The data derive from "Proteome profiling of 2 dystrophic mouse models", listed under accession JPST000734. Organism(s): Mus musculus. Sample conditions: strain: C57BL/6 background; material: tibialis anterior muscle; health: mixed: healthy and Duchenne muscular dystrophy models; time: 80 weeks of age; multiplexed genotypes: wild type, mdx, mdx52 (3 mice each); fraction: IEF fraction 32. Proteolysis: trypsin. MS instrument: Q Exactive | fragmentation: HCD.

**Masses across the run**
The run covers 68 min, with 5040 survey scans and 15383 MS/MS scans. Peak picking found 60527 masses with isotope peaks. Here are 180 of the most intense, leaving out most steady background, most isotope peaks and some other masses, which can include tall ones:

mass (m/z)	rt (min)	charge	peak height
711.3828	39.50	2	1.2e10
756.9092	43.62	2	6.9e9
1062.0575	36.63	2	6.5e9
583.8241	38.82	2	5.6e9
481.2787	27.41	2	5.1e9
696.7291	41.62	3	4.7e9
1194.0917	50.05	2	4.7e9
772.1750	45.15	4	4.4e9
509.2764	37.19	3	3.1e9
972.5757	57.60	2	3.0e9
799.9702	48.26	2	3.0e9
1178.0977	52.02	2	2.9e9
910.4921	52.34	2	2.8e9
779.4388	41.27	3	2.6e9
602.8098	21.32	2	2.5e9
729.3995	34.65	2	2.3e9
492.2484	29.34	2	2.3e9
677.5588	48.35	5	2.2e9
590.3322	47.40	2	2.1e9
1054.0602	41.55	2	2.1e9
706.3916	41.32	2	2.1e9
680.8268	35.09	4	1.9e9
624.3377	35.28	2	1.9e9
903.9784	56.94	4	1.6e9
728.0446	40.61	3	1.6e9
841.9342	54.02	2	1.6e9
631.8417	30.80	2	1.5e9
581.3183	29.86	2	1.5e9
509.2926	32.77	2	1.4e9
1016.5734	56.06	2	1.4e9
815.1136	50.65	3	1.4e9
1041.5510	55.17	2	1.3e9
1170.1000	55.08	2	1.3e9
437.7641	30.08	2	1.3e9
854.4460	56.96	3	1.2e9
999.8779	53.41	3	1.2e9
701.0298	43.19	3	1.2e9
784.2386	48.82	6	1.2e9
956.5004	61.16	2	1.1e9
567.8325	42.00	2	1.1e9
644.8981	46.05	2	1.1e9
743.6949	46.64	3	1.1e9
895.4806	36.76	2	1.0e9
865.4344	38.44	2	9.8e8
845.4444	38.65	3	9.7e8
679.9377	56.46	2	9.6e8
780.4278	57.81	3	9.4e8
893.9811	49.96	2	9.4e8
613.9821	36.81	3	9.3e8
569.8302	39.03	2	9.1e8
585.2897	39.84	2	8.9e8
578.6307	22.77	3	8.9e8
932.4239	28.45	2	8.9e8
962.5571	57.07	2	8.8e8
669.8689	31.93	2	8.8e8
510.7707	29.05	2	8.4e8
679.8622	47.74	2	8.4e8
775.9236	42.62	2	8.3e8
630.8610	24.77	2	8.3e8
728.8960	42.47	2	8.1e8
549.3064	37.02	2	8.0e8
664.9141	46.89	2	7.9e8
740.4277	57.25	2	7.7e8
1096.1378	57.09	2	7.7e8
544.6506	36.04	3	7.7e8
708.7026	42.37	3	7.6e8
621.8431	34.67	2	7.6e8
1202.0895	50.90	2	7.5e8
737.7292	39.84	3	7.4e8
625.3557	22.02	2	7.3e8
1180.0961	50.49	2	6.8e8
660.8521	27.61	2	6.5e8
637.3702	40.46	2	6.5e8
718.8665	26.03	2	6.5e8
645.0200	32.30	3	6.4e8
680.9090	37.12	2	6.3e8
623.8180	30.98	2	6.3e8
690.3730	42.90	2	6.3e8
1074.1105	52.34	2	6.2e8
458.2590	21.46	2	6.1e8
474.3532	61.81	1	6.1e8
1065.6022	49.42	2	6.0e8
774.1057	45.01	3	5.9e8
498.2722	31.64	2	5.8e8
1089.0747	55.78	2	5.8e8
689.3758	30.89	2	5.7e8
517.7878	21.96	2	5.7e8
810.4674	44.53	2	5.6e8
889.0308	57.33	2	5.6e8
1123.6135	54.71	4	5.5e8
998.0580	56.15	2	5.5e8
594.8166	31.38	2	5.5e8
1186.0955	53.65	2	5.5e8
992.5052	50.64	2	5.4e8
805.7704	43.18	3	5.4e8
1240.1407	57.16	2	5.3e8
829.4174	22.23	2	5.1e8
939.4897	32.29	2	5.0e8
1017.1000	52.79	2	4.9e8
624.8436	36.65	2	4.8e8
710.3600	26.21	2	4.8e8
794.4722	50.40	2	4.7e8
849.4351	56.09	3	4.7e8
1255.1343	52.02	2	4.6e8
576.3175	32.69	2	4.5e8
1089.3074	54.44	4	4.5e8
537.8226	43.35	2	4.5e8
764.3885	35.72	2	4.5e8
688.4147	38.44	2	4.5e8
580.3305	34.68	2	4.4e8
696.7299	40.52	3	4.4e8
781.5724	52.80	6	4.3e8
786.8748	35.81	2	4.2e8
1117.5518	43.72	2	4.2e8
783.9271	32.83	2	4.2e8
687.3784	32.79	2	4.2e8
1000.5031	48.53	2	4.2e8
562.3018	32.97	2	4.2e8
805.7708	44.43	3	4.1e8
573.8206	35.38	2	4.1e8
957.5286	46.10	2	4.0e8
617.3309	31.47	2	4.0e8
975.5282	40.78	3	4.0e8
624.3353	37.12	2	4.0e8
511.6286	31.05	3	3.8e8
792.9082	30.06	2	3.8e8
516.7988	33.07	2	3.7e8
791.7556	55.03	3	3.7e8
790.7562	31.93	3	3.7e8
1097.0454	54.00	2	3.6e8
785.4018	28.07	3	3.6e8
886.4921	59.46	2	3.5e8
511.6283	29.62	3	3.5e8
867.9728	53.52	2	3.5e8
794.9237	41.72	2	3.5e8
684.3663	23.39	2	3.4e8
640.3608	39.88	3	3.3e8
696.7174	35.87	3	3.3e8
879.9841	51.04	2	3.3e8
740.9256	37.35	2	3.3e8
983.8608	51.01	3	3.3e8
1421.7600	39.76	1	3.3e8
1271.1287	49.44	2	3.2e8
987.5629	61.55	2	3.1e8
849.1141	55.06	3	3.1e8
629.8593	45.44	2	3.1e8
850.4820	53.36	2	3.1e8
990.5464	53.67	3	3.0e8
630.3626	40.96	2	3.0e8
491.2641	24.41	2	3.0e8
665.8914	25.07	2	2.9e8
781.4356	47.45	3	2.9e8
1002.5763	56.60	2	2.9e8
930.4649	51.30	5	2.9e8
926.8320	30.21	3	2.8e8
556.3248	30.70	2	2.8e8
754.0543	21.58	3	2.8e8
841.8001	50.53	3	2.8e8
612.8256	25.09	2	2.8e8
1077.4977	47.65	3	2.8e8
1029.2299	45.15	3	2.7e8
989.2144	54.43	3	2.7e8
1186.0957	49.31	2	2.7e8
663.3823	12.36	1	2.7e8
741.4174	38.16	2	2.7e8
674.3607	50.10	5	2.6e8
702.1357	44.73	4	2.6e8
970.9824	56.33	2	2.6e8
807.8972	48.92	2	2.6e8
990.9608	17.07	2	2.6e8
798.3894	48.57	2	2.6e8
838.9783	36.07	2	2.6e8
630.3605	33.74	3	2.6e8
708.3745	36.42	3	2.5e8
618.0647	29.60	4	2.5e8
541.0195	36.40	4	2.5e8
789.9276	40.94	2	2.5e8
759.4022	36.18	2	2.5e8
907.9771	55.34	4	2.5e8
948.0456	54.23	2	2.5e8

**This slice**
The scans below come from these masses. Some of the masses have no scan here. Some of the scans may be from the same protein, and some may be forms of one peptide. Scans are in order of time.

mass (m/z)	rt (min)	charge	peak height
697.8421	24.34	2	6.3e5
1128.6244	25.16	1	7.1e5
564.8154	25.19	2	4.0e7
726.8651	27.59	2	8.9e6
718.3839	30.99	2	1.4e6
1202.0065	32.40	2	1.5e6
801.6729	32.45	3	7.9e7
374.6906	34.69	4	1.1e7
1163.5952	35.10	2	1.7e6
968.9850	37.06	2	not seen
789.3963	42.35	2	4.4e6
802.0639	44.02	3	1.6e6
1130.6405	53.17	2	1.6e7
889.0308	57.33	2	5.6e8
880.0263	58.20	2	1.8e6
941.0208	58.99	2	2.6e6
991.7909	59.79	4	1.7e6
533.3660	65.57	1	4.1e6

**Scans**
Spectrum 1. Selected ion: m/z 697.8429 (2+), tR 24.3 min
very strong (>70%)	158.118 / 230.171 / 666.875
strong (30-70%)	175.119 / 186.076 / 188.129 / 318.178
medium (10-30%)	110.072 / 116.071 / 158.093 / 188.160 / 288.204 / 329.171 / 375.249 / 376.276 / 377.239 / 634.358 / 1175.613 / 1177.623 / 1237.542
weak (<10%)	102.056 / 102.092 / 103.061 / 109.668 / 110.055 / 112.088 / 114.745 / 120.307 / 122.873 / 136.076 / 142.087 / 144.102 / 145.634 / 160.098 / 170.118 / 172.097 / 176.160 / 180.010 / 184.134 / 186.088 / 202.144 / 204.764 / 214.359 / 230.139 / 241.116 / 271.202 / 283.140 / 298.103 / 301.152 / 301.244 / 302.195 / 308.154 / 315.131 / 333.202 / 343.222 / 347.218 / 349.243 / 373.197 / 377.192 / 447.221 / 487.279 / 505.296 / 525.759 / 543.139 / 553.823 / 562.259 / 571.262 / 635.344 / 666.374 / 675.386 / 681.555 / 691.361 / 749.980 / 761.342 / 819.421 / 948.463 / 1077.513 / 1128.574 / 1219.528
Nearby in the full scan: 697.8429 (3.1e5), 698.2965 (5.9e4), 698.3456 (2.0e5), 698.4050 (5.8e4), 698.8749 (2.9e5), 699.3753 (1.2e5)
Interpreted peaks:
175.119	y1
318.178	y2
447.221	y3
761.342	y6
377.239	b1
505.296	b2
691.361	b4
819.421	b5
948.463	b6
1077.513	b7
158.093	y1-NH3
301.152	y2-NH3
349.243	a1
102.056	Imm-E
112.088	Imm-R-NH3
230.171	intact tag
Suggested sequence: [TMT6plex]-FQEGQEEE[Methyl]R - 0.90
From: WHEP-TRS domain-containing protein (F13a1, Q9DBT1)

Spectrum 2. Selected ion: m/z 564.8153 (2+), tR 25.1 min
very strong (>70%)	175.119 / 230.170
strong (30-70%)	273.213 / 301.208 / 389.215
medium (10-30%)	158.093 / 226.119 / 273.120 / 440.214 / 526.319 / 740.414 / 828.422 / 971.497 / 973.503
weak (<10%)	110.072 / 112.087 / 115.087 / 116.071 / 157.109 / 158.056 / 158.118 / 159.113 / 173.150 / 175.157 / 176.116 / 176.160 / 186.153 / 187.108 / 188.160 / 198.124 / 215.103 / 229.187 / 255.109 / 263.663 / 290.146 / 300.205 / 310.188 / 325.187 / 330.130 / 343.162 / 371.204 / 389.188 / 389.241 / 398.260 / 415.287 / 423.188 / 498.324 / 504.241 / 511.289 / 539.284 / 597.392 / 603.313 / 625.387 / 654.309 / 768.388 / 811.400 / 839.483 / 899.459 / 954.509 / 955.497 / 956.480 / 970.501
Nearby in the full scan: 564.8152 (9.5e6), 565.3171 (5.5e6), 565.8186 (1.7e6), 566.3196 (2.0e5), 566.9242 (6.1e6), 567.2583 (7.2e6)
Interpreted peaks:
175.119	y1
290.146	y2
389.215	y3
504.241	y4
603.313	y5
828.422	y7
301.208	b1
398.260	b2
526.319	b3
625.387	b4
740.414	b5
839.483	b6
954.509	b7
157.109	y1-H2O
158.093	y1-NH3
273.120	y2-NH3
371.204	y3-H2O
811.400	y7-NH3
273.213	a1
498.324	a3
597.392	a4
187.108	int. VD-CO
198.124	int. PQ-CO
215.103	int. VD
226.119	int. PQ
325.187	int. PQV
330.130	int. DVD
343.162	int. QVD
440.214	int. PQVD
539.284	int. PQVDV
654.309	int. PQVDVD
112.087	Imm-R-NH3
230.170	intact tag
Suggested sequence: [TMT6plex]-APQVDVDR - 0.99
From: WHEP-TRS domain-containing protein (F13a1, Q9DBT1)

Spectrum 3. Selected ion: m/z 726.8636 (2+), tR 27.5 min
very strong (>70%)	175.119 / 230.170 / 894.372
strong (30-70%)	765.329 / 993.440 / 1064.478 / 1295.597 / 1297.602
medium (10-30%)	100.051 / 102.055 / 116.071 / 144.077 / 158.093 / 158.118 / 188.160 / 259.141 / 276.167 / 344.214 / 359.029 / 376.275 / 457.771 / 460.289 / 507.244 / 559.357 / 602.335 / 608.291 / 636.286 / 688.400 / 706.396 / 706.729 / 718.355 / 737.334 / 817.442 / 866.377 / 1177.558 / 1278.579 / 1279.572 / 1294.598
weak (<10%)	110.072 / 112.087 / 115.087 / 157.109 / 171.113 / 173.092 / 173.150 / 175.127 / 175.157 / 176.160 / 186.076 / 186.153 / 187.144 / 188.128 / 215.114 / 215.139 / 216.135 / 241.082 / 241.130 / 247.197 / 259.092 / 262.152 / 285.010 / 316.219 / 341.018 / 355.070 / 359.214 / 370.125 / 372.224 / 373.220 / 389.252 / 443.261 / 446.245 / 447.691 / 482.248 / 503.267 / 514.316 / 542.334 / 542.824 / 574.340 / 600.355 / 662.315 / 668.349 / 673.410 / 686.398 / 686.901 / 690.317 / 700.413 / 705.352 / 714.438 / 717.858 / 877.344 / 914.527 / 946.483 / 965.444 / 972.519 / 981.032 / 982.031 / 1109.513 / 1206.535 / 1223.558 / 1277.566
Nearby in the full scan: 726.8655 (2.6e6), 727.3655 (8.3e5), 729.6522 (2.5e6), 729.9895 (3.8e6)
Interpreted peaks:
175.119	y1
276.167	y2
389.252	y3
460.289	y4
559.357	y5
688.400	y6
817.442	y7
946.483	y8
1109.513	y9
344.214	b1
507.244	b2
636.286	b3
765.329	b4
894.372	b5
993.440	b6
1064.478	b7
1177.558	b8
157.109	y1-H2O
158.093	y1-NH3
259.141	y2-NH3
372.224	y3-NH3
443.261	y4-NH3
542.334	y5-NH3
877.344	b5-NH3
316.219	a1
608.291	a3
737.334	a4
866.377	a5
965.444	a6
717.858	precursor-H2O(2+)
718.355	precursor-NH3(2+)
171.113	int. VA
187.144	int. IT-CO
215.139	int. IT
241.082	int. EE-H2O
259.092	int. EE
102.055	Imm-E
112.087	Imm-R-NH3
230.170	intact tag
Suggested sequence: [TMT6plex]-NM[Dioxidation]EEEVAITR - 0.90
From: 2-oxoglutarate dehydrogenase complex component E1 (Ogdh, Q60597)

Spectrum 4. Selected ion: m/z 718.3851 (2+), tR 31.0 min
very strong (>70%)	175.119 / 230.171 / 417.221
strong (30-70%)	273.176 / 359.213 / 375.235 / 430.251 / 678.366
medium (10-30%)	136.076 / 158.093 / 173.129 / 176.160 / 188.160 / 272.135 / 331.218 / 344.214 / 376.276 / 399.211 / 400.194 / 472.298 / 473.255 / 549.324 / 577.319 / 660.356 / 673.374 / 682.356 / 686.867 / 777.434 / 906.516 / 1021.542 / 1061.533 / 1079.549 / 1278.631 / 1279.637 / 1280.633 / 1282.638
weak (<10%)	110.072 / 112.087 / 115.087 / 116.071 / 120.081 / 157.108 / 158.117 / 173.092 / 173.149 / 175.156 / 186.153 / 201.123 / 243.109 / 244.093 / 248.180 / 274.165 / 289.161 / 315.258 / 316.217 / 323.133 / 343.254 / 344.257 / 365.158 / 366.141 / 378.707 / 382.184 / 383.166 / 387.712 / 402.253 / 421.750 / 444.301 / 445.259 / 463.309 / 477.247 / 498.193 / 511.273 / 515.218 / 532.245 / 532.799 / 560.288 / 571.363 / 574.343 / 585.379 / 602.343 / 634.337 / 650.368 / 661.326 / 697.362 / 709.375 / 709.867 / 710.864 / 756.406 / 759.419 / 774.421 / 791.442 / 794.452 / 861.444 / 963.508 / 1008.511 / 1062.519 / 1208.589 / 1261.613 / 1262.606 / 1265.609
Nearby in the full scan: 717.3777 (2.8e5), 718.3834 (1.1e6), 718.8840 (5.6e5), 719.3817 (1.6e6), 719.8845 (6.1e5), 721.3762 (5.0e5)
Interpreted peaks:
175.119	y1
375.235	y3
963.508	y9
344.214	b1
473.255	b2
560.288	b3
673.374	b4
774.421	b5
1061.533	b8
157.108	y1-H2O
158.093	y1-NH3
756.406	b5-H2O
316.217	a1
445.259	a2
709.375	precursor-H2O(2+)
709.867	precursor-NH3(2+)
112.087	Imm-R-NH3
230.171	intact tag
Suggested sequence: [TMT6plex]-NESLTATDSLR - 0.99
From: SH3 and PX domain-containing protein 2A (Sh3pxd2a, O89032)

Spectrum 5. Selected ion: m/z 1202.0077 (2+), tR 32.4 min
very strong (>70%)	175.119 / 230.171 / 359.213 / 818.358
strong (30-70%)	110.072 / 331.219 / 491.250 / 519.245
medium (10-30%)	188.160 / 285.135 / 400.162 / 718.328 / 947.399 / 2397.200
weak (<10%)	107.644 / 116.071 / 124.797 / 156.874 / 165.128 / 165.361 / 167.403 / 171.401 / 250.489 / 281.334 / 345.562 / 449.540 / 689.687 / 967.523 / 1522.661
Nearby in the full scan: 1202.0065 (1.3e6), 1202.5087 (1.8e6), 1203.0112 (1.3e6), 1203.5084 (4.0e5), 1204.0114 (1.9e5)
Interpreted peaks:
175.119	y1
718.328	y6
359.213	b1
519.245	b2
818.358	b5
947.399	b6
331.219	a1
491.250	a2
285.135	int. HF
400.162	int. HFD
110.072	Imm-H
230.171	intact tag
Suggested sequence: [TMT6plex]-EC[Carbamidomethyl]PSDEC[Carbamidomethyl]GAGVFM[Oxidation]GSHFDR - 0.90
From: Ubiquitin-ribosomal protein eS31 fusion protein (Rps27a, P62983)

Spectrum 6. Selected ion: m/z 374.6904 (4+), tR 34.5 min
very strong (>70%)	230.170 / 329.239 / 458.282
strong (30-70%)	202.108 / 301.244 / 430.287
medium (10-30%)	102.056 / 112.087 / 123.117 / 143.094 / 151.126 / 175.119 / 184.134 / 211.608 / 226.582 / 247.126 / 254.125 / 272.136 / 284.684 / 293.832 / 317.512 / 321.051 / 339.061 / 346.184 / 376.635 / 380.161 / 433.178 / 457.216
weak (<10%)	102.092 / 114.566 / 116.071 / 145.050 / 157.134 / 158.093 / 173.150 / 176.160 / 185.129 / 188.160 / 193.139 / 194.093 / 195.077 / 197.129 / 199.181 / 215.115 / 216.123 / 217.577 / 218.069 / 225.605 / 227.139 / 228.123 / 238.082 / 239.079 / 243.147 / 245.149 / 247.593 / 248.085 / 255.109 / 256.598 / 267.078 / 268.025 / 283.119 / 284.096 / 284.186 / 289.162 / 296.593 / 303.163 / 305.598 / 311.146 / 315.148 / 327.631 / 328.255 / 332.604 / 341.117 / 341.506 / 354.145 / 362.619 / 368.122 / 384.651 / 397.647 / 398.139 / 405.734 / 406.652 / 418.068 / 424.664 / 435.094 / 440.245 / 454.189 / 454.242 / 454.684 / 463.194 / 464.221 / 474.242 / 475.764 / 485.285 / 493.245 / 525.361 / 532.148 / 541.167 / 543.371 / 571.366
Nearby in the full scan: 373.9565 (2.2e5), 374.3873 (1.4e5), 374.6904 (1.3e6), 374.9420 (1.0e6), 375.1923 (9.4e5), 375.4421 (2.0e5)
Interpreted peaks:
175.119	y1
289.162	y2
346.184	y3
474.242	y4
406.652	y7(2+)
463.194	y8(2+)
329.239	b1
458.282	b2
571.366	b3
158.093	y1-NH3
272.136	y2-NH3
457.216	y4-NH3
305.598	y5-NH3(2+)
362.619	y6-NH3(2+)
397.647	y7-H2O(2+)
398.139	y7-NH3(2+)
454.189	y8-H2O(2+)
454.684	y8-NH3(2+)
301.244	a1
430.287	a2
543.371	a3
339.061	int. AND[Cation:Ca]
102.056	Imm-E
112.087	Imm-R-NH3
230.170	intact tag
Suggested sequence: [TMT6plex]-VEIIANDQGNR with a calcium ion in place of two protons (+37.947 Da) (unlocalised) - 0.90
From: Heat shock cognate 71 kDa protein (Hspa8, P63017) (or a close relative)

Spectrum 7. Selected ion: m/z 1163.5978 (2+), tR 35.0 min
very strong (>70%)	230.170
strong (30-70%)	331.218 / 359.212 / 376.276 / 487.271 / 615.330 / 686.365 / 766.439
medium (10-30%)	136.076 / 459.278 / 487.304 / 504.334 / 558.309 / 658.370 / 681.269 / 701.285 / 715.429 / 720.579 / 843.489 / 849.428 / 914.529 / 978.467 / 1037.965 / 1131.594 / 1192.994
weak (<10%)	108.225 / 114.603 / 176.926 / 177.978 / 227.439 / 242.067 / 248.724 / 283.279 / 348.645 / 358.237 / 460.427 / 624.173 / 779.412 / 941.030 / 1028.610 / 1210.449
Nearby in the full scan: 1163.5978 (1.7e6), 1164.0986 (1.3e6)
Interpreted peaks:
376.276	y1
504.334	y2
359.212	b1
487.271	b2
558.309	b3
615.330	b4
686.365	b5
849.428	b6
978.467	b7
487.304	y2-NH3
715.429	y4-CH4SO
843.489	y5-CH4SO
914.529	y6-CH4SO
331.218	a1
459.278	a2
658.370	a5
1131.594	precursor-CH4SO(2+)
136.076	Imm-Y
230.170	intact tag
Suggested sequence: [TMT6plex]-EQAGAYEEQLAQM[Oxidation]QQK[TMT6plex] - 0.99
From: Golgin subfamily A member 4 (Golga4, Q91VW5)

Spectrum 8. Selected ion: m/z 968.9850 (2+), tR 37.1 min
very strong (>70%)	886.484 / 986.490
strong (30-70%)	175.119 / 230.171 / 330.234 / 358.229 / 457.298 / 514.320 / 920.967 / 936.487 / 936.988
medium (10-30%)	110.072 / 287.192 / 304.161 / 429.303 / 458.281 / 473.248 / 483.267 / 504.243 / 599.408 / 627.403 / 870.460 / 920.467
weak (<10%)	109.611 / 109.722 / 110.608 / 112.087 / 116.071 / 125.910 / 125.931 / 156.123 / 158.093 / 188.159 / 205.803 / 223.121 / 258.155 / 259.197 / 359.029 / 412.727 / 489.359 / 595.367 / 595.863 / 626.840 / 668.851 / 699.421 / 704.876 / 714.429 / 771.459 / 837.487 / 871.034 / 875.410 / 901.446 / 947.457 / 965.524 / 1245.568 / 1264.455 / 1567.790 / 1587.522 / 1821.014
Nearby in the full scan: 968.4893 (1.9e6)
Interpreted peaks:
175.119	y1
287.192	b1
358.229	b2
457.298	b3
514.320	b4
627.403	b5
714.429	b6
771.459	b7
886.484	b8
158.093	y1-NH3
258.155	y2-CH4SO
473.248	y4-CH4SO
986.490	y9-CH4SO
1245.568	y12-CH4SO
965.524	b9-H2O
259.197	a1
330.234	a2
429.303	a3
599.408	a5
936.487	precursor-CH4SO(2+)
112.087	Imm-R-NH3
230.171	intact tag
936.988	precursor-CH4SO(2+)+i
Suggested sequence: [TMT6plex]-GAVGLSGDPSSLESQM[Oxidation]R at M+1 - 0.75; else [TMT6plex]-GAVGLSGDP[Oxidation]SSLESQMR at M+1 - 0.15; else [TMT6plex]-GAVGLSGDPSSLESQ[Deamidated]M[Oxidation]R - 0.05
From: Nesprin-1 (Syne1, Q6ZWR6)

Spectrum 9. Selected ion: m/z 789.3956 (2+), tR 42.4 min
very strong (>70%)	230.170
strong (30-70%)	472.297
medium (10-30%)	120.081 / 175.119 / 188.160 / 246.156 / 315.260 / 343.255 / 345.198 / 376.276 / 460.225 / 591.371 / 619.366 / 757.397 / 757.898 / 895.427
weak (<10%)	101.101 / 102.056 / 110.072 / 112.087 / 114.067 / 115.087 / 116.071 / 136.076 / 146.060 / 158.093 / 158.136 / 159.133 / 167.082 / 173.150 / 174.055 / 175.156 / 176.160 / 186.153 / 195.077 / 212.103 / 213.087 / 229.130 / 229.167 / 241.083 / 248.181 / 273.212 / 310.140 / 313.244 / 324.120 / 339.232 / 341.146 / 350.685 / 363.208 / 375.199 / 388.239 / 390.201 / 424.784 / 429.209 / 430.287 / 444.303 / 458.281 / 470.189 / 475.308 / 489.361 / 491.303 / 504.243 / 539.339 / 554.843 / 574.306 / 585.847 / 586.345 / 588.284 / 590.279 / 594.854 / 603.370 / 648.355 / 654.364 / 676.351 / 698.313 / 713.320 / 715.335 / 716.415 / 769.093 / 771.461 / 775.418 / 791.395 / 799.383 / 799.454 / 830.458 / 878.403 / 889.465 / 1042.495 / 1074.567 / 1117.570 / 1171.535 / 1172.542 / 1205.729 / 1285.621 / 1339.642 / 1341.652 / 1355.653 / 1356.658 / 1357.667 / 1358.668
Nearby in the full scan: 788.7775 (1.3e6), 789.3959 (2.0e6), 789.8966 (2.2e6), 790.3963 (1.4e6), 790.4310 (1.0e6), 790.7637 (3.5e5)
Interpreted peaks:
175.119	y1
246.156	y2
375.199	y3
504.243	y4
715.335	y6
343.255	b1
472.297	b2
619.366	b3
716.415	b4
158.093	y1-NH3
229.130	y2-NH3
698.313	y6-NH3
895.427	y8-CH4SO
1042.495	y9-CH4SO
1171.535	y10-CH4SO
799.454	b5-CH4SO
315.260	a1
444.303	a2
591.371	a3
757.397	precursor-CH4SO(2+)
341.146	int. PNE
470.189	int. PNEE
102.056	Imm-E
112.087	Imm-R-NH3
120.081	Imm-F
230.170	intact tag
1172.542	y10-CH4SO+i
Suggested sequence: [TMT6plex]-IEFPM[Oxidation]PNEEAR - 0.99
From: 26S proteasome regulatory subunit 6A (Psmc3, O88685)

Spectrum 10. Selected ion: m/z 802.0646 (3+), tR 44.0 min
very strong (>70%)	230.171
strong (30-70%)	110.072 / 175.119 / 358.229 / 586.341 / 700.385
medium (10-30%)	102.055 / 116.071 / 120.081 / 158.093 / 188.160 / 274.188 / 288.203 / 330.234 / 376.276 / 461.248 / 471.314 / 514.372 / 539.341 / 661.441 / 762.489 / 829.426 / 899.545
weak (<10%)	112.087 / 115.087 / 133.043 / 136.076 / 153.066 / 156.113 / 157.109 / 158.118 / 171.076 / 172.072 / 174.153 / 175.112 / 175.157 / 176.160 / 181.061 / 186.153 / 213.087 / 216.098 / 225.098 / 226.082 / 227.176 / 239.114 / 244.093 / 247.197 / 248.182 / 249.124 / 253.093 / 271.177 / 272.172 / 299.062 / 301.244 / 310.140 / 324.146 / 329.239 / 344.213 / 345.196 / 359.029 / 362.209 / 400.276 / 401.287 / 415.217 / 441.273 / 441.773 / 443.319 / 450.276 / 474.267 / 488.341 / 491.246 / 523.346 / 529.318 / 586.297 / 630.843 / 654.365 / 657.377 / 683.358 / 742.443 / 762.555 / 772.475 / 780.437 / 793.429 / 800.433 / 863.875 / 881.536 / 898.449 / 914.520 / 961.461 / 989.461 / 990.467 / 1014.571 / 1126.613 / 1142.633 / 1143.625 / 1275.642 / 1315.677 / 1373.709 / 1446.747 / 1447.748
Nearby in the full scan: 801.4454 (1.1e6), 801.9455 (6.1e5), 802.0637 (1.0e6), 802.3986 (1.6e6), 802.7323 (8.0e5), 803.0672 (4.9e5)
Interpreted peaks:
175.119	y1
288.203	y2
401.287	y3
514.372	y4
661.441	y5
762.489	y6
899.545	y7
450.276	y7(2+)
1014.571	y8
1143.625	y9
358.229	b1
471.314	b2
586.341	b3
700.385	b4
829.426	b5
989.461	b6
157.109	y1-H2O
158.093	y1-NH3
271.177	y2-NH3
881.536	y7-H2O
441.273	y7-H2O(2+)
683.358	b4-NH3
330.234	a1
443.319	a2
961.461	a6
172.072	int. GN
216.098	int. NE-CO
225.098	int. DH-CO
226.082	int. NE-H2O
227.176	int. LI
239.114	int. HT
244.093	int. NE
249.124	int. TF
253.093	int. DH
362.209	int. TFL
102.055	Imm-E
110.072	Imm-H
112.087	Imm-R-NH3
120.081	Imm-F
133.043	Imm-C(cam)
230.171	intact tag
990.467	b6+i
Suggested sequence: [TMT6plex]-QIDNEC[Carbamidomethyl]TGNEDHTFLILR - 0.99
From: Apolipoprotein B-100 (Apob, E9Q414)

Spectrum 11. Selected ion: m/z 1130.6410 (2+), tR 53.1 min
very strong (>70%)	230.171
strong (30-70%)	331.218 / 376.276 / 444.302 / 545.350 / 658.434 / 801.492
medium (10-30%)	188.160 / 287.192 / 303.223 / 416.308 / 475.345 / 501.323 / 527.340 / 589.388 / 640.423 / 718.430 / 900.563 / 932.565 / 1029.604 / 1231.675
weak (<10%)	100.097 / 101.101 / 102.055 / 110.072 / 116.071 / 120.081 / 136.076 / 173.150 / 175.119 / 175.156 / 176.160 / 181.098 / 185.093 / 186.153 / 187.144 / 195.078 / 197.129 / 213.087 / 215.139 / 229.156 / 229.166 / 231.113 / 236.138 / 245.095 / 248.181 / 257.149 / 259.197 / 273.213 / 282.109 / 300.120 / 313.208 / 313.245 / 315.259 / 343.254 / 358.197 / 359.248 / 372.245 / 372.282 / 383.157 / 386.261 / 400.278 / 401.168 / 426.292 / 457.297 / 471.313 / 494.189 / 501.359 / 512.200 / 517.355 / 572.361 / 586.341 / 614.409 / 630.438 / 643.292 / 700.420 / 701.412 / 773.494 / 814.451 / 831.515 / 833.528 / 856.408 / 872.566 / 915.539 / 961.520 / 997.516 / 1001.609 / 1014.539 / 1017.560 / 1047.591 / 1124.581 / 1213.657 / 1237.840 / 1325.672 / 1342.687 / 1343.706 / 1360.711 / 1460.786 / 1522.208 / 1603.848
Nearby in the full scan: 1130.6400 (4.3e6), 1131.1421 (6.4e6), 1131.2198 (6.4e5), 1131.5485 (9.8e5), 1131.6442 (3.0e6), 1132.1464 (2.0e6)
Interpreted peaks:
376.276	y1
475.345	y2
589.388	y3
718.430	y4
831.515	y5
932.565	y6
1047.591	y7
1231.675	y9
1360.711	y10
331.218	b1
444.302	b2
545.350	b3
658.434	b4
801.492	b5
900.563	b6
1029.604	b7
359.248	y1-NH3
572.361	y3-NH3
700.420	y4-H2O
915.539	y6-NH3
1213.657	y9-H2O
426.292	b2-H2O
527.340	b3-H2O
640.423	b4-H2O
303.223	a1
416.308	a2
517.355	a3
630.438	a4
773.494	a5
872.566	a6
1001.609	a7
185.093	int. PS
187.144	int. IT-CO
197.129	int. IT-H2O
215.139	int. IT
229.156	int. LE[Methyl]-CO
257.149	int. LE[Methyl]
282.109	int. PSD-H2O
300.120	int. PSD
358.197	int. TLE[Methyl]
401.168	int. PSDT
643.292	int. PSDTIE
102.055	Imm-E
230.171	intact tag
Suggested sequence: [TMT6plex]-TITLE[Methyl]VEPSDTIENVK[TMT6plex] - 0.90
From: Ubiquitin-ribosomal protein eS31 fusion protein (Rps27a, P62983) (or a close relative)

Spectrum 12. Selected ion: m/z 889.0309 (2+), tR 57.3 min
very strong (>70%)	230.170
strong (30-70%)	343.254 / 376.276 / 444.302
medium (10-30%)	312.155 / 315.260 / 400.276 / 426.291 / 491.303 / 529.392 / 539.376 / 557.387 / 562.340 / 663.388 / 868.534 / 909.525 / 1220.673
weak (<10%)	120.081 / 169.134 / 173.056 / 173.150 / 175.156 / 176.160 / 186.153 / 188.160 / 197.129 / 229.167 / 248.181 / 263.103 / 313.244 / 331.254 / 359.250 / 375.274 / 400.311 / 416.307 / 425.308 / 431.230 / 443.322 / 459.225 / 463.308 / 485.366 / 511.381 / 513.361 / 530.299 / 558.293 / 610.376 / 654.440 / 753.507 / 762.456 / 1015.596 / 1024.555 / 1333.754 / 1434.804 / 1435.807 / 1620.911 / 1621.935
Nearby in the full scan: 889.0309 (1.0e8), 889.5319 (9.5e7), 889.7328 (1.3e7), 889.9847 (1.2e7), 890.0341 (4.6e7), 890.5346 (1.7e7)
Interpreted peaks:
376.276	y1
491.303	y2
562.340	y3
663.388	y4
762.456	y5
909.525	y6
1024.555	y7
1220.673	y9
1333.754	y10
1434.804	y11
343.254	b1
444.302	b2
557.387	b3
654.440	b4
753.507	b5
868.534	b6
1015.596	b7
359.250	y1-NH3
426.291	b2-H2O
539.376	b3-H2O
315.260	a1
416.307	a2
529.392	a3
169.134	int. PV-CO
197.129	int. PV
263.103	int. DF
312.155	int. PVD
459.225	int. PVDF
558.293	int. PVDFV
120.081	Imm-F
230.170	intact tag
1435.807	y11+i
Suggested sequence: [TMT6plex]-ITLPVDFVTADK[TMT6plex] - 0.99
From: Phosphoglycerate kinase 1 (Pgk1, P09411)

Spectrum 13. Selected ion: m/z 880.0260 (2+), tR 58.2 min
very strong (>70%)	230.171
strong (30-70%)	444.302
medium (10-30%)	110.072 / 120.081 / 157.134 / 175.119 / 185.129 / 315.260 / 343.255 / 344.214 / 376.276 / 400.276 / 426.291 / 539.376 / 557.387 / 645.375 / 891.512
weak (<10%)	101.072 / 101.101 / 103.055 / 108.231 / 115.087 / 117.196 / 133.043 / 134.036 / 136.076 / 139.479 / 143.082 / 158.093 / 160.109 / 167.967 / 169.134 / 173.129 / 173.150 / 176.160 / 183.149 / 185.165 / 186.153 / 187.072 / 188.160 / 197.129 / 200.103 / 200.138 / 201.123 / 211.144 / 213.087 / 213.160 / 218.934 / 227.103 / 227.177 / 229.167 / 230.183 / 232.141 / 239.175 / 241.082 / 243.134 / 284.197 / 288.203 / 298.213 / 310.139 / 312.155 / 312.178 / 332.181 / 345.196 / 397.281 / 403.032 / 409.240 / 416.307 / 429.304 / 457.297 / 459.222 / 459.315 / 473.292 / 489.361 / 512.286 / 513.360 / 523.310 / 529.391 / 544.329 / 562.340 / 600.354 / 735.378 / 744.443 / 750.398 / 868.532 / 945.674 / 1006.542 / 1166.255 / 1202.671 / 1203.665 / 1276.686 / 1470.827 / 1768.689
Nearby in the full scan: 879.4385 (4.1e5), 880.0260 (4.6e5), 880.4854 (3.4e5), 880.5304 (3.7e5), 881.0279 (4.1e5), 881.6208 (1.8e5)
Against scan 12, this peptide measures about 18.01 Da lighter. Shared peaks include that scan's b1, b2, b3, b6 and y1. Shifted by that mass: scan 12's y2 to 473.292, y3 to 544.329, y4 to 645.375, y5 to 744.443, y6 to 891.512.
Interpreted peaks:
376.276	y1
473.292	y2
544.329	y3
645.375	y4
744.443	y5
891.512	y6
1006.542	y7
1202.671	y9
343.255	b1
444.302	b2
557.387	b3
868.532	b6
426.291	b2-H2O
539.376	b3-H2O
315.260	a1
416.307	a2
529.391	a3
312.155	int. PVD
459.222	int. PVDF
120.081	Imm-F
230.171	intact tag
1203.665	y9+i
Suggested sequence: [TMT6plex]-ITLPVDFVTAD[Dehydrated]K[TMT6plex] - 0.90
From: Phosphoglycerate kinase 1 (Pgk1, P09411)

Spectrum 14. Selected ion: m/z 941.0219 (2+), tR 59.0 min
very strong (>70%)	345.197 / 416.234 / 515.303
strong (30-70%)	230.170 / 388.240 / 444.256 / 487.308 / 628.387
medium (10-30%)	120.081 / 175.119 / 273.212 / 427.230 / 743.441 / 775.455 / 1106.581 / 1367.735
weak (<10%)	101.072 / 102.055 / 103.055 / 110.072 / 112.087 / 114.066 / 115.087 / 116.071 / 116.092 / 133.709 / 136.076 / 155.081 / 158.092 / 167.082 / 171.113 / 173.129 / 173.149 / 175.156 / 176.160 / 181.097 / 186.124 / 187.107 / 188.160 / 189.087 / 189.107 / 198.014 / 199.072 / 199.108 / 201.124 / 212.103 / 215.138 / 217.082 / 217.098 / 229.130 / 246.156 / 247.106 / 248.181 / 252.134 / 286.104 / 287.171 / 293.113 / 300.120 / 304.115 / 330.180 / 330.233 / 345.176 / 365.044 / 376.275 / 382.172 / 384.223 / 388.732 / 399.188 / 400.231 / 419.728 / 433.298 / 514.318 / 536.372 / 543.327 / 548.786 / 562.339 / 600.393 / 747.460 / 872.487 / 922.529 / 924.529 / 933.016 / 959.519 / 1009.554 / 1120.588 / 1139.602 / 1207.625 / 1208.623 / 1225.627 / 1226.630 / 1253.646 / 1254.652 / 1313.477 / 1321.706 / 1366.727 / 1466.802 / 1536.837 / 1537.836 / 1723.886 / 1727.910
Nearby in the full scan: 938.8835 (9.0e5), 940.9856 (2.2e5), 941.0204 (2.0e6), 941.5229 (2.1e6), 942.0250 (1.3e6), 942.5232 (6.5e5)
Interpreted peaks:
175.119	y1
246.156	y2
444.256	y4
543.327	y5
743.441	y7
872.487	y8
959.519	y9
1106.581	y10
1253.646	y11
1366.727	y12
1536.837	y14
345.197	b1
416.234	b2
515.303	b3
628.387	b4
775.455	b5
922.529	b6
1009.554	b7
1225.627	b9
158.092	y1-NH3
229.130	y2-NH3
330.180	y3-NH3
427.230	y4-NH3
1120.588	b8-H2O
1207.625	b9-H2O
388.240	a2
487.308	a3
600.393	a4
747.460	a5
171.113	int. AV
173.129	int. SL-CO
181.097	int. PT-H2O
189.087	int. SE-CO
199.072	int. SE-H2O
199.108	int. PT
201.124	int. SL
217.082	int. SE
286.104	int. SES-H2O
304.115	int. SES
102.055	Imm-E
112.087	Imm-R-NH3
120.081	Imm-F
230.170	intact tag
1208.623	b9-H2O+i
1226.630	b9+i
1254.652	y11+i
1367.735	y12+i
Suggested sequence: [TMT6plex]-DAVLFFSESLVPTAR - 0.99
From: Stalled ribosome sensor GCN1 (Gcn1, E9PVA8)

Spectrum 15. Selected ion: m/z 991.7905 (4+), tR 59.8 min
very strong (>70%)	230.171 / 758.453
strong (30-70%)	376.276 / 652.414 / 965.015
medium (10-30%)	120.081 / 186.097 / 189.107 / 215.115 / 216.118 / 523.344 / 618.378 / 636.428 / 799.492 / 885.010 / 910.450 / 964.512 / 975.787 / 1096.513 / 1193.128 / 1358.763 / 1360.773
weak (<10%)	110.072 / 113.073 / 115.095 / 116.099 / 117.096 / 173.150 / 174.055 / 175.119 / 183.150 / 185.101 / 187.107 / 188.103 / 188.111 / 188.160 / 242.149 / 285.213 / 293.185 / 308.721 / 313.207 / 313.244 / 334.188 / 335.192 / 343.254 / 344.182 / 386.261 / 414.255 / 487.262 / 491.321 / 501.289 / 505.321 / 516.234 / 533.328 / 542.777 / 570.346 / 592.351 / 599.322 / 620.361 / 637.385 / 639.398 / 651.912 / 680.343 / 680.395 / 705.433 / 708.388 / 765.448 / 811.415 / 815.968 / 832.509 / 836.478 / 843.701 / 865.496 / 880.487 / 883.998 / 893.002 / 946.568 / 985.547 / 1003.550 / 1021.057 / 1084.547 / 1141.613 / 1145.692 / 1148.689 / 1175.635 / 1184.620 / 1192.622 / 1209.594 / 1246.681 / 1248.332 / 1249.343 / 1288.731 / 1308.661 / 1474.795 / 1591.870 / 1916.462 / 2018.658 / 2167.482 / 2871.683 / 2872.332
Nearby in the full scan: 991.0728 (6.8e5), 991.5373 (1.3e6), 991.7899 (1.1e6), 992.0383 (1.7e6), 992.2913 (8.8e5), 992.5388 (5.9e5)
Interpreted peaks:
376.276	y1
523.344	y2
636.428	y3
799.492	y4
946.568	y5
652.414	y6(2+)
758.453	y8(2+)
815.968	y9(2+)
880.487	y10(2+)
414.255	b2-CH4SO
708.388	b4-CH4SO
910.450	b6-CH4SO
1096.513	b8-CH4SO
1209.594	b9-CH4SO
1308.661	b10-CH4SO
570.346	int. PDK[TMT6plex]
620.361	int. FK[TMT6plex]D
120.081	Imm-F
230.171	intact tag
Suggested sequence: [TMT6plex]-M[Oxidation]TFFSDGELVFK[TMT6plex]DIVEDPDK[TMT6plex]FYIFK[TMT6plex] at M+1 - 0.90
From: Sarcalumenin (Srl, Q7TQ48)

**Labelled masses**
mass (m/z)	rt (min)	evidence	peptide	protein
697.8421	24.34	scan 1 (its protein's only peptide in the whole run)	[TMT6plex]-FQEGQEEE[Methyl]R	F13a1 (rests on one peptide)
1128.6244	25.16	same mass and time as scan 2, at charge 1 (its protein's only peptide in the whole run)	[TMT6plex]-APQVDVDR	F13a1 (rests on one peptide)
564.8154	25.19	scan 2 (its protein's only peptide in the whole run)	[TMT6plex]-APQVDVDR	F13a1 (rests on one peptide)
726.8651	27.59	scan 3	[TMT6plex]-NM[Dioxidation]EEEVAITR	Ogdh
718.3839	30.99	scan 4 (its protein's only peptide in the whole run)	[TMT6plex]-NESLTATDSLR	Sh3pxd2a (rests on one peptide)
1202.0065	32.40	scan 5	[TMT6plex]-EC[Carbamidomethyl]PSDEC[Carbamidomethyl]GAGVFM[Oxidation]GSHFDR	Rps27a
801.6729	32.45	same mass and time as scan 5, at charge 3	[TMT6plex]-EC[Carbamidomethyl]PSDEC[Carbamidomethyl]GAGVFM[Oxidation]GSHFDR	Rps27a
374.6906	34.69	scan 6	[TMT6plex]-VEIIANDQGNR and a calcium ion in place of two protons (+37.947 Da), position not fixed by the fragments	Hspa8 (or a close relative)
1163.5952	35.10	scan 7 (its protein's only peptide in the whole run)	[TMT6plex]-EQAGAYEEQLAQM[Oxidation]QQK[TMT6plex]	Golga4 (rests on one peptide)
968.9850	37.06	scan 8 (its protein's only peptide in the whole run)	[TMT6plex]-GAVGLSGDPSSLESQM[Oxidation]R at M+1 (modification uncertain)	Syne1 (rests on one peptide)
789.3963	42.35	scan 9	[TMT6plex]-IEFPM[Oxidation]PNEEAR	Psmc3
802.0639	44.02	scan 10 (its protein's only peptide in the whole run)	[TMT6plex]-QIDNEC[Carbamidomethyl]TGNEDHTFLILR	Apob (rests on one peptide)
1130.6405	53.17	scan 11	[TMT6plex]-TITLE[Methyl]VEPSDTIENVK[TMT6plex]	Rps27a (or a close relative)
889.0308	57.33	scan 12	[TMT6plex]-ITLPVDFVTADK[TMT6plex]	Pgk1
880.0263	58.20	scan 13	[TMT6plex]-ITLPVDFVTAD[Dehydrated]K[TMT6plex]	Pgk1
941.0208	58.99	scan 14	[TMT6plex]-DAVLFFSESLVPTAR	Gcn1
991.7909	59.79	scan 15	[TMT6plex]-M[Oxidation]TFFSDGELVFK[TMT6plex]DIVEDPDK[TMT6plex]FYIFK[TMT6plex] at M+1	Srl
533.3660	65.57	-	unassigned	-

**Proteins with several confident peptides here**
- Scans 1 and 2: 2 peptides of WHEP-TRS domain-containing protein (F13a1, Q9DBT1). These scans cover residues 76-83 and 147-155 of its 395 residues.
- Scans 5 and 11: 2 peptides of Ubiquitin-ribosomal protein eS31 fusion protein (Rps27a, P62983). These scans cover residues 12-27 and 120-138 of its 156 residues. 1 of the peptides could also come from a close relative.